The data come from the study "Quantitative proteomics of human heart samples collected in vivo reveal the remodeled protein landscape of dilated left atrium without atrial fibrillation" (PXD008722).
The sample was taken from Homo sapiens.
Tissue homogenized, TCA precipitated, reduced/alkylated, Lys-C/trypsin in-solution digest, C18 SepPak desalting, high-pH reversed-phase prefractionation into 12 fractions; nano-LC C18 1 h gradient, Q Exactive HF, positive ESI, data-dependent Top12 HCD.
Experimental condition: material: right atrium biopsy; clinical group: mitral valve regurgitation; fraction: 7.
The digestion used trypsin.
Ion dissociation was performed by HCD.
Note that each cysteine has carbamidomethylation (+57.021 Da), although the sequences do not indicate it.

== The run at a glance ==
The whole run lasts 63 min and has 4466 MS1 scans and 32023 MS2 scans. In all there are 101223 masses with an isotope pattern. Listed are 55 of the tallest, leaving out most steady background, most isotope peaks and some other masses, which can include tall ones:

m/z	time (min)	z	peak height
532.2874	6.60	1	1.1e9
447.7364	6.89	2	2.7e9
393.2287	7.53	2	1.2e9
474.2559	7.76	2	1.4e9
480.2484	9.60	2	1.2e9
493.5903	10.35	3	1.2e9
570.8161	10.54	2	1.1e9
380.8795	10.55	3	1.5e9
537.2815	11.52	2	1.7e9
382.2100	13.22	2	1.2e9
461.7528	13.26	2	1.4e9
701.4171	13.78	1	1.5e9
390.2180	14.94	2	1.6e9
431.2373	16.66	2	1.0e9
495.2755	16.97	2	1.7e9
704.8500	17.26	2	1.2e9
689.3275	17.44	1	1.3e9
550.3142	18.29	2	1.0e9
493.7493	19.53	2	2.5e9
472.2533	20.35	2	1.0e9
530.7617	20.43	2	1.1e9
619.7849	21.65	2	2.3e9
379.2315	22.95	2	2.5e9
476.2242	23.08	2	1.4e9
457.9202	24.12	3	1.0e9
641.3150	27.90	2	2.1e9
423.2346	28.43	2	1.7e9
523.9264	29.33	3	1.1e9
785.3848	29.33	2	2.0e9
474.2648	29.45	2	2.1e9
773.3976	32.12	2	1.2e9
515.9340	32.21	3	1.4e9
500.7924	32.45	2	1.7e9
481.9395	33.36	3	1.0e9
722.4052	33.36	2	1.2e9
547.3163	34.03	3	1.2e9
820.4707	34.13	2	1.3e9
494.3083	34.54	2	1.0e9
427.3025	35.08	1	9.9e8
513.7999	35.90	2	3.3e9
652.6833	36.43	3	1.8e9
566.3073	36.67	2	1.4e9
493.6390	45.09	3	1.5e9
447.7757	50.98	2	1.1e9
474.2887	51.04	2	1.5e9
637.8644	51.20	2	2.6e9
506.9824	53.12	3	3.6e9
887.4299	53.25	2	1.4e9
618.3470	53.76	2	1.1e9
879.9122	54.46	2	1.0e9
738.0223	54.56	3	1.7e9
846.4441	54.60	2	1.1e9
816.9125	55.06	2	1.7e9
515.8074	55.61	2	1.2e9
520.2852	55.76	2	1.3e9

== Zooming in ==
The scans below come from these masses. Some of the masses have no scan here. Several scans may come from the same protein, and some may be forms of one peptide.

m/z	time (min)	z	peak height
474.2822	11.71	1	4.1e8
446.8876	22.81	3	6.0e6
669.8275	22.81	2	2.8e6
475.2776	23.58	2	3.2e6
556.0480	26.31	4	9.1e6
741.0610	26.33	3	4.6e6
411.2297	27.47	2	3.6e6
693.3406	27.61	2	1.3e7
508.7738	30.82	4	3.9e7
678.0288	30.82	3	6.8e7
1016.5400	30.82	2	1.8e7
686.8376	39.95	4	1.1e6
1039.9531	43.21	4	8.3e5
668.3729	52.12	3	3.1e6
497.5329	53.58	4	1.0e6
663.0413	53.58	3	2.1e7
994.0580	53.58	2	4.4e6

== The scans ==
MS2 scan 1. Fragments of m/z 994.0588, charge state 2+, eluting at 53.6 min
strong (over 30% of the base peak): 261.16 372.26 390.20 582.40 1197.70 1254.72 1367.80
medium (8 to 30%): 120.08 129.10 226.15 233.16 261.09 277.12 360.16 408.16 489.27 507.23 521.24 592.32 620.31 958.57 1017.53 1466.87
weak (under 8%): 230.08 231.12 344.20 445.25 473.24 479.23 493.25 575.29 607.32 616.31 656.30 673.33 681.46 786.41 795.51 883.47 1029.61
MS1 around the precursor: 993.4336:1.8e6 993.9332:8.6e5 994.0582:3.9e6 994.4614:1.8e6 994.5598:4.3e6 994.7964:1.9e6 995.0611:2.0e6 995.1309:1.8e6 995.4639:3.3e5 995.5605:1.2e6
Proposed peptides: {"LFEMVLGPAAYNVPLPKK": "very strong, 99%"}
Protein: MICOS complex subunit MIC60 (IMMT, Q16891)
Fragment assignments: 372.26 [y3 +PKK]; 582.40 [y5 +PL]; 681.46 [y6 +V]; 795.51 [y7 +N]; 958.57 [y8 +Y]; 1029.61 [y9 +A]; 1197.70 [y11 +PA]; 1254.72 [y12 +G]; 1367.80 [y13 +L]; 1466.87 [y14 +V]; 261.16 [b2 +LF]; 390.20 [b3 +E]; 521.24 [b4 +M]; 620.31 [b5 +V]; 129.10 [y1-18]; 233.16 [a2]; 493.25 [a4]; 592.32 [a5]; 226.15 [int. PK]; 231.12 [int. MV]; 261.09 [int. EM]; 277.12 [int. FE]; 344.20 [int. MVL]; 360.16 [int. EMV]; 408.16 [int. FEM]; 473.24 [int. EMVL]; 507.23 [int. FEMV]; 616.31 [int. PAAYNV]; 120.08 [F immonium]

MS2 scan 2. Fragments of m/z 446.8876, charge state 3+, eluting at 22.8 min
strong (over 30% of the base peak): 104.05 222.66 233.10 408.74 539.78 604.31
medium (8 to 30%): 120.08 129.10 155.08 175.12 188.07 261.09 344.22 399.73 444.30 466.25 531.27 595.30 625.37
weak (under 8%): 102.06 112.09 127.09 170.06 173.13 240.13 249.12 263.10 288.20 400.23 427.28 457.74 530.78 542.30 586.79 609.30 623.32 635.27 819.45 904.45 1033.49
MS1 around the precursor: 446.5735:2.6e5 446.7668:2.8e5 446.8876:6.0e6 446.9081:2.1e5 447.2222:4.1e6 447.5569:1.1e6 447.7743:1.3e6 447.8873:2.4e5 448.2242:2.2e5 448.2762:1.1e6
Proposed peptides: {"MEFDEKDLRR": "very strong, 99%"}
Protein: Dynamin-2 (DNM2, P50570)
Fragment assignments: 175.12 [y1 +R]; 444.30 [y3 +LR]; 222.66 [y3^2]; 344.22 [y5^2 +KD]; 408.74 [y6^2 +E]; 466.25 [y7^2 +D]; 539.78 [y8^2 +F]; 604.31 [y9^2 +E]; 261.09 [b2 +ME]; 427.28 [y3-17]; 542.30 [y4-17]; 399.73 [y6-18^2]; 400.23 [y6-17^2]; 457.74 [y7-17^2]; 530.78 [y8-18^2]; 531.27 [y8-17^2]; 595.30 [y9-18^2]; 233.10 [a2]; 263.10 [int. FD]; 102.06 [E immonium]; 104.05 [M immonium]; 112.09 [R-17 immonium]; 120.08 [F immonium]

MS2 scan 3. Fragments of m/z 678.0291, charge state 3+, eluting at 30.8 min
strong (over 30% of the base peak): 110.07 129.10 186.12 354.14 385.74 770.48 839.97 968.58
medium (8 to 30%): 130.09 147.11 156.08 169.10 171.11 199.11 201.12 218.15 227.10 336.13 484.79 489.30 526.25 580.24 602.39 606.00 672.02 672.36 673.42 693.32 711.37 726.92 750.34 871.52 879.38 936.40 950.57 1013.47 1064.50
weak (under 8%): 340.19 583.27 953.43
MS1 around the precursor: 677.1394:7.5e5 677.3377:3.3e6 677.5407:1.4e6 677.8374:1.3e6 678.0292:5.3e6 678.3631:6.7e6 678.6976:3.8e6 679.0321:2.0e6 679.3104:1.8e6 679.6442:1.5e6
Proposed peptides: {"TDHPEIGEGKPTPALSALAK": "very strong, 99%"}
Protein: a variant or close relative of MICOS complex subunit MIC60 (IMMT, Q16891)
Fragment assignments: 147.11 [y1 +K]; 218.15 [y2 +A]; 489.30 [y5 +SAL]; 602.39 [y6 +L]; 673.42 [y7 +A]; 770.48 [y8 +P]; 385.74 [y8^2]; 871.52 [y9 +T]; 968.58 [y10 +P]; 484.79 [y10^2]; 726.92 [y15^2]; 839.97 [y17^2 +PE]; 606.00 [y18^3 +H]; 354.14 [b3 +TDH]; 580.24 [b5 +PE]; 693.32 [b6 +I]; 750.34 [b7 +G]; 879.38 [b8 +E]; 936.40 [b9 +G]; 1064.50 [b10 +K]; 129.10 [y1-18]; 130.09 [y1-17]; 201.12 [y2-17]; 950.57 [y10-18]; 336.13 [b3-18]; 672.02 [precursor-18^3]; 672.36 [precursor-17^3]; 169.10 [int. PA]; 171.11 [int. IG]; 186.12 [int. GK]; 199.11 [int. PT]; 227.10 [int. PE]; 340.19 [int. PEI]; 526.25 [int. PEIGE]; 583.27 [int. PEIGEG]; 110.07 [H immonium]

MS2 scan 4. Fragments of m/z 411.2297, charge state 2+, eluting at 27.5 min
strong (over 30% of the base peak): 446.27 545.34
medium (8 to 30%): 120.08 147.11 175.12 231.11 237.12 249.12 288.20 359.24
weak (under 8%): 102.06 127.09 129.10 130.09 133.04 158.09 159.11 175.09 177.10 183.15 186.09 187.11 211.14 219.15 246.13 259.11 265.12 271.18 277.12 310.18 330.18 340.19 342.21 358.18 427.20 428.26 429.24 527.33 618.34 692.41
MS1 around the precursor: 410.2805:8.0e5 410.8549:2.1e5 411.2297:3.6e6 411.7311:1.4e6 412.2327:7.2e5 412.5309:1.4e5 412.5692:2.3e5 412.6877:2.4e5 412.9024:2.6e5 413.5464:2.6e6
Proposed peptides: {"EFVSALR": "very strong, 99%"}
Protein: Brefeldin A-inhibited guanine nucleotide-exchange protein 2 (ARFGEF2, Q9Y6D5)
Fragment assignments: 175.12 [y1 +R]; 288.20 [y2 +L]; 359.24 [y3 +A]; 446.27 [y4 +S]; 545.34 [y5 +V]; 692.41 [y6 +F]; 277.12 [b2 +EF]; 158.09 [y1-17]; 271.18 [y2-17]; 342.21 [y3-17]; 428.26 [y4-18]; 429.24 [y4-17]; 527.33 [y5-18]; 259.11 [b2-18]; 358.18 [b3-18]; 102.06 [a1]; 249.12 [a2]; 159.11 [int. VS-28]; 187.11 [int. VS]; 120.08 [F immonium]

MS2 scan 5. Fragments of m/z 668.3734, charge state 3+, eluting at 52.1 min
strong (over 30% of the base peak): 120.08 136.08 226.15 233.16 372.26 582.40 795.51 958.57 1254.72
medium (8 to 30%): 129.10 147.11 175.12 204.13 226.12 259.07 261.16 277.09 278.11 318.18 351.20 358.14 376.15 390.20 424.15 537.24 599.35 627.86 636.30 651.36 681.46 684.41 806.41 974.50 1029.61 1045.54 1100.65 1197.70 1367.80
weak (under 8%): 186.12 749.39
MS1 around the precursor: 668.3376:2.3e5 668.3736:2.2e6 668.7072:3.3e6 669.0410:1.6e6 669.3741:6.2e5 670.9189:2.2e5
Relative to scan 1, this peptide measures about 16.00 Da heavier. Shared peaks include that scan's y5, y6, y7, y8, y9, y11, y12 and y13. Moved by the same mass: scan 1's b4 to 537.24, b5 to 636.30.
Proposed peptides: {"LFEM[Oxidation]VLGPAAYNVPLPKK": "very strong, 99%"}
Protein: MICOS complex subunit MIC60 (IMMT, Q16891)
Fragment assignments: 147.11 [y1 +K]; 372.26 [y3 +PK]; 582.40 [y5 +PL]; 681.46 [y6 +V]; 795.51 [y7 +N]; 958.57 [y8 +Y]; 1029.61 [y9 +A]; 1100.65 [y10 +A]; 1197.70 [y11 +P]; 599.35 [y11^2]; 1254.72 [y12 +G]; 627.86 [y12^2]; 1367.80 [y13 +L]; 684.41 [y13^2]; 261.16 [b2 +LF]; 390.20 [b3 +E]; 537.24 [b4 +M[Oxidation]]; 636.30 [b5 +V]; 749.39 [b6 +L]; 806.41 [b7 +G]; 974.50 [b9 +PA]; 1045.54 [b10 +A]; 129.10 [y1-18]; 233.16 [a2]; 226.12 [int. GPA]; 226.15 [int. PK]; 259.07 [int. EM[Oxidation]-18]; 277.09 [int. EM[Oxidation]]; 278.11 [int. YN]; 358.14 [int. EM[Oxidation]V-18]; 376.15 [int. EM[Oxidation]V]; 424.15 [int. FEM[Oxidation]]; 120.08 [F immonium]; 136.08 [Y immonium]

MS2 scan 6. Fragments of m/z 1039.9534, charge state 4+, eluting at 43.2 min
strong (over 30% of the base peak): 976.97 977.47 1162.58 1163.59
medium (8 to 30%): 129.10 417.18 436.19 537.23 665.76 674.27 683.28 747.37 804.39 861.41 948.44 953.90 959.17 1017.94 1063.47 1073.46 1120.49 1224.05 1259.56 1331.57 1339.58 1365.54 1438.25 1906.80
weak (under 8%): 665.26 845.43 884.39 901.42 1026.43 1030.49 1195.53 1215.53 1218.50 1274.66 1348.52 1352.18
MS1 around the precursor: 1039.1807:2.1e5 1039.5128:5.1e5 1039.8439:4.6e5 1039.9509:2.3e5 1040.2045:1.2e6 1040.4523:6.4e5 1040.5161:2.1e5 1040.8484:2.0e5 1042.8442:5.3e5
Proposed peptides: {"QLYDHMIDDSM[Oxidation]ICAGNLQKPGQDTCQGDSGGPLTCEK picked at isotope +1": "moderate, 80%", "QLYDHM[Oxidation]IDDSMICAGNLQKPGQDTCQGDSGGPLTCEK picked at isotope +1": "very weak, 10%"}
Protein: Factor VII-activating protease (HABP2, Q14520)
Fragment assignments for the leading candidate: 436.19 [y3 +CEK]; 537.23 [y4 +T]; 747.37 [y6 +PL]; 804.39 [y7 +G]; 861.41 [y8 +G]; 948.44 [y9 +S]; 1063.47 [y10 +D]; 1120.49 [y11 +G]; 1906.80 [y18]; 953.90 [y18^2]; 1017.94 [y19^2 +K]; 1195.53 [y22^2 +NLQ]; 1224.05 [y23^2 +G]; 1259.56 [y24^2 +A]; 1339.58 [y25^2 +C]; 901.42 [b7]; 1218.50 [b10 +DDS]; 1365.54 [b11 +M[Oxidation]]; 683.28 [b11^2]; 129.10 [y1-18]; 1073.46 [y20-17^2]; 1215.53 [y23-17^2]; 884.39 [b7-17]; 1348.52 [b11-17]; 674.27 [b11-18^2]

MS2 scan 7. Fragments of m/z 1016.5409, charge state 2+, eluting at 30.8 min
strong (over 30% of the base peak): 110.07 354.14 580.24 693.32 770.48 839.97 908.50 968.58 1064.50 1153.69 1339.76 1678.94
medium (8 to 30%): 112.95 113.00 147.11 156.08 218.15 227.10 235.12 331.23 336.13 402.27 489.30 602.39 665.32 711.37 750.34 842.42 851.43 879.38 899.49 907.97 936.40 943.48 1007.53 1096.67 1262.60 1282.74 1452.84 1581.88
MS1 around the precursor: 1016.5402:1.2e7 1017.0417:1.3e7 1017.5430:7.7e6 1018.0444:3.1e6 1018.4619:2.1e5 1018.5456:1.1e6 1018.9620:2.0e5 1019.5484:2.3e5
The same neutral mass as scan 3, at another charge and at about the same time. The peaks in common include scan 3's b10, y1, y2, y5, y6, y8, y10 and y17^2.
Proposed peptides: {"TDHPEIGEGKPTPALSALAK": "very strong, 99%"}
Protein: a variant or close relative of MICOS complex subunit MIC60 (IMMT, Q16891)
Fragment assignments: 147.11 [y1 +K]; 218.15 [y2 +A]; 331.23 [y3 +L]; 402.27 [y4 +A]; 489.30 [y5 +S]; 602.39 [y6 +L]; 770.48 [y8 +PA]; 968.58 [y10 +PT]; 1096.67 [y11 +K]; 1153.69 [y12 +G]; 1282.74 [y13 +E]; 1339.76 [y14 +G]; 1452.84 [y15 +I]; 1581.88 [y16 +E]; 1678.94 [y17 +P]; 839.97 [y17^2]; 908.50 [y18^2 +H]; 354.14 [b3 +TDH]; 580.24 [b5 +PE]; 693.32 [b6 +I]; 750.34 [b7 +G]; 879.38 [b8 +E]; 936.40 [b9 +G]; 1064.50 [b10 +K]; 1262.60 [b12 +PT]; 851.43 [b17^2]; 907.97 [b18^2 +L]; 943.48 [b19^2 +A]; 899.49 [y18-18^2]; 336.13 [b3-18]; 842.42 [b17-18^2]; 665.32 [a6]; 1007.53 [precursor-18^2]; 227.10 [int. PE]; 235.12 [int. HP]; 110.07 [H immonium]

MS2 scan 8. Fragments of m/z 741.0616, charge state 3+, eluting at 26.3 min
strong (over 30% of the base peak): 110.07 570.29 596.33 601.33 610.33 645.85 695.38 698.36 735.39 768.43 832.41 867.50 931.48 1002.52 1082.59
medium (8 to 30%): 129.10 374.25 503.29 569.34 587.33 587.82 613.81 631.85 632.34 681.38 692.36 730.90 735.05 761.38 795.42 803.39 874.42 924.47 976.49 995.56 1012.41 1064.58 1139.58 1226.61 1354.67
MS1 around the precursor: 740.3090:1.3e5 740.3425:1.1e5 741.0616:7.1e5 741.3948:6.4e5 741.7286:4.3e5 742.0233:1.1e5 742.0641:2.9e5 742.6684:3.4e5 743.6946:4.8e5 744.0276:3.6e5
Proposed peptides: {"LRGIEQAVQSHAVAEEEARK": "very strong, 99%"}
Protein: MICOS complex subunit MIC60 (IMMT, Q16891)
Fragment assignments: 374.25 [y3 +ARK]; 503.29 [y4 +E]; 632.34 [y5 +E]; 761.38 [y6 +E]; 832.41 [y7 +A]; 931.48 [y8 +V]; 1002.52 [y9 +A]; 1139.58 [y10 +H]; 570.29 [y10^2]; 1226.61 [y11 +S]; 613.81 [y11^2]; 1354.67 [y12 +Q]; 976.49 [y18^2]; 569.34 [b5]; 768.43 [b7 +QA]; 867.50 [b8 +V]; 995.56 [b9 +Q]; 1082.59 [b10 +S]; 610.33 [b11^2 +H]; 645.85 [b12^2 +A]; 695.38 [b13^2 +V]; 730.90 [b14^2 +A]; 795.42 [b15^2 +E]; 924.47 [b17^2 +EE]; 129.10 [y1-18]; 1064.58 [b10-18]; 601.33 [b11-18^2]; 735.05 [precursor-18^3]; 735.39 [precursor-17^3]; 110.07 [H immonium]

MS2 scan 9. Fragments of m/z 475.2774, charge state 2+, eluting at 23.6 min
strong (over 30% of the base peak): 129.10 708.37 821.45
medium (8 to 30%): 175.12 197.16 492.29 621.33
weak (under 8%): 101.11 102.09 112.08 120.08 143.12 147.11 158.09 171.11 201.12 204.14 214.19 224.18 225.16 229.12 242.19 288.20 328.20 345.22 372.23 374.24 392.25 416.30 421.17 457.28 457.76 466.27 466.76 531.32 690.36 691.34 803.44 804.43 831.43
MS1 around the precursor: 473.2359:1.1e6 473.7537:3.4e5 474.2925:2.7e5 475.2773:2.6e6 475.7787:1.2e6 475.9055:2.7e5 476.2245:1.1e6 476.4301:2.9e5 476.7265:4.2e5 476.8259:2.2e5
Proposed peptides: {"KLSEFGIR": "very strong, 99%"}
Protein: SUMO-activating enzyme subunit 2 (UBA2, Q9UBT2)
Fragment assignments: 175.12 [y1 +R]; 288.20 [y2 +I]; 345.22 [y3 +G]; 492.29 [y4 +F]; 621.33 [y5 +E]; 708.37 [y6 +S]; 821.45 [y7 +L]; 242.19 [b2 +KL]; 158.09 [y1-17]; 328.20 [y3-17]; 690.36 [y6-18]; 691.34 [y6-17]; 803.44 [y7-18]; 224.18 [b2-18]; 225.16 [b2-17]; 101.11 [a1]; 214.19 [a2]; 466.27 [precursor-18^2]; 466.76 [precursor-17^2]; 143.12 [int. GI-28]; 171.11 [int. GI]; 201.12 [int. LS]; 421.17 [int. SEFG]; 120.08 [F immonium]

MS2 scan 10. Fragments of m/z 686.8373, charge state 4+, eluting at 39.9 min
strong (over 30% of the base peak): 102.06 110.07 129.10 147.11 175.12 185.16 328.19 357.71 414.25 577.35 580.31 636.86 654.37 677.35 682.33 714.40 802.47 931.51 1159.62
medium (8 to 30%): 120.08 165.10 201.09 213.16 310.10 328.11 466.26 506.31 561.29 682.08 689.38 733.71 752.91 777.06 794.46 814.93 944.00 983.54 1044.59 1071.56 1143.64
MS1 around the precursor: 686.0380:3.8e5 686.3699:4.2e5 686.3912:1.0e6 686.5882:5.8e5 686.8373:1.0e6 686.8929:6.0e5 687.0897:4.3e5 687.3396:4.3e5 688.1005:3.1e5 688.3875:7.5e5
Proposed peptides: {"QSEAENTEQVNKNSIEDIHAFAIR picked at isotope +1": "moderate, 75%", "QSEAENTEQVN[Deamidated]KNSIEDIHAFAIR": "very weak, 5%", "QSEAENTEQVNKN[Deamidated]SIEDIHAFAIR": "very weak, 5%"}
Protein: Protein FAM114A2 (FAM114A2, Q9NRY5)
Fragment assignments for the leading candidate: 175.12 [y1 +R]; 506.31 [y4 +FAI]; 577.35 [y5 +A]; 714.40 [y6 +H]; 357.71 [y6^2]; 414.25 [y7^2 +I]; 1071.56 [y9 +ED]; 733.71 [y19^3]; 328.11 [b3-17]; 682.08 [precursor-18^4]; 682.33 [precursor-17^4]; 102.06 [E immonium]; 110.07 [H immonium]; 120.08 [F immonium]

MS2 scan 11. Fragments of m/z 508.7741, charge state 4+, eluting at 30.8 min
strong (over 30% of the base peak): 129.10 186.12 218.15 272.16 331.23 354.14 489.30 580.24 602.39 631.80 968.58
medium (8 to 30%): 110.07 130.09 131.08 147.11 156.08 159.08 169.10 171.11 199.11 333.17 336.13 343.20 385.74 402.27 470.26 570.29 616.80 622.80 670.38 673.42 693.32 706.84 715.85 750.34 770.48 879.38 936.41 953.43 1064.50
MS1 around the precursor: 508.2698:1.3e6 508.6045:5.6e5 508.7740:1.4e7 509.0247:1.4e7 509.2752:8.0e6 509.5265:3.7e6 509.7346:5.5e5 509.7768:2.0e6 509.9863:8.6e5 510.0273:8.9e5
The same neutral mass as scan 7, in a different charge state and at about the same time. The peaks in common include scan 7's y1, y2, y3, y4, y5, y6, y8 and y10.
Proposed peptides: {"TDHPEIGEGKPTPALSALAK": "very strong, 99%"}
Protein: a variant or close relative of MICOS complex subunit MIC60 (IMMT, Q16891)
Fragment assignments: 147.11 [y1 +K]; 218.15 [y2 +A]; 331.23 [y3 +L]; 402.27 [y4 +A]; 489.30 [y5 +S]; 602.39 [y6 +L]; 673.42 [y7 +A]; 770.48 [y8 +P]; 385.74 [y8^2]; 968.58 [y10 +PT]; 670.38 [y14^2]; 354.14 [b3 +TDH]; 580.24 [b5 +PE]; 693.32 [b6 +I]; 750.34 [b7 +G]; 879.38 [b8 +E]; 936.41 [b9 +G]; 1064.50 [b10 +K]; 631.80 [b12^2 +PT]; 715.85 [b14^2 +PA]; 129.10 [y1-18]; 130.09 [y1-17]; 336.13 [b3-18]; 622.80 [b12-18^2]; 706.84 [b14-18^2]; 131.08 [int. SA-28]; 159.08 [int. SA]; 169.10 [int. PA]; 171.11 [int. IG]; 186.12 [int. GK]; 199.11 [int. PT]; 272.16 [int. ALS]; 343.20 [int. ALSA]; 110.07 [H immonium]

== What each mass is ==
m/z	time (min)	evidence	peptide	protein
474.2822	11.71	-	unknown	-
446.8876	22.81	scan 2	MEFDEKDLRR	DNM2
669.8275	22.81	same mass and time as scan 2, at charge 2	MEFDEKDLRR	DNM2
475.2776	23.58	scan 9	KLSEFGIR	UBA2
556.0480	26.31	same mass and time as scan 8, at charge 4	LRGIEQAVQSHAVAEEEARK	IMMT
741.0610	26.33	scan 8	LRGIEQAVQSHAVAEEEARK	IMMT
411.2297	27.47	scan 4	EFVSALR	ARFGEF2
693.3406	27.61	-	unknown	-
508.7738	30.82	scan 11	TDHPEIGEGKPTPALSALAK	a variant or close relative of IMMT
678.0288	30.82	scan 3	TDHPEIGEGKPTPALSALAK	a variant or close relative of IMMT
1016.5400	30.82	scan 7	TDHPEIGEGKPTPALSALAK	a variant or close relative of IMMT
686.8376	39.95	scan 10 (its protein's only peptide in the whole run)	QSEAENTEQVNKNSIEDIHAFAIR picked at isotope +1 (uncertain)	FAM114A2 (rests on one peptide)
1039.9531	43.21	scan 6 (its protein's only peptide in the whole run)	QLYDHMIDDSM[Oxidation]ICAGNLQKPGQDTCQGDSGGPLTCEK picked at isotope +1 (site uncertain)	HABP2 (rests on one peptide)
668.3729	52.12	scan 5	LFEM[Oxidation]VLGPAAYNVPLPKK	IMMT
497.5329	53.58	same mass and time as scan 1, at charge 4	LFEMVLGPAAYNVPLPKK	IMMT
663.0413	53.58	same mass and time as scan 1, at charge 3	LFEMVLGPAAYNVPLPKK	IMMT
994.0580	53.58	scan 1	LFEMVLGPAAYNVPLPKK	IMMT

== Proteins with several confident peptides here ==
- Scans 1, 3, 5, 7, 8 and 11: 3 peptides of MICOS complex subunit MIC60 (IMMT, Q16891) or of its close relatives.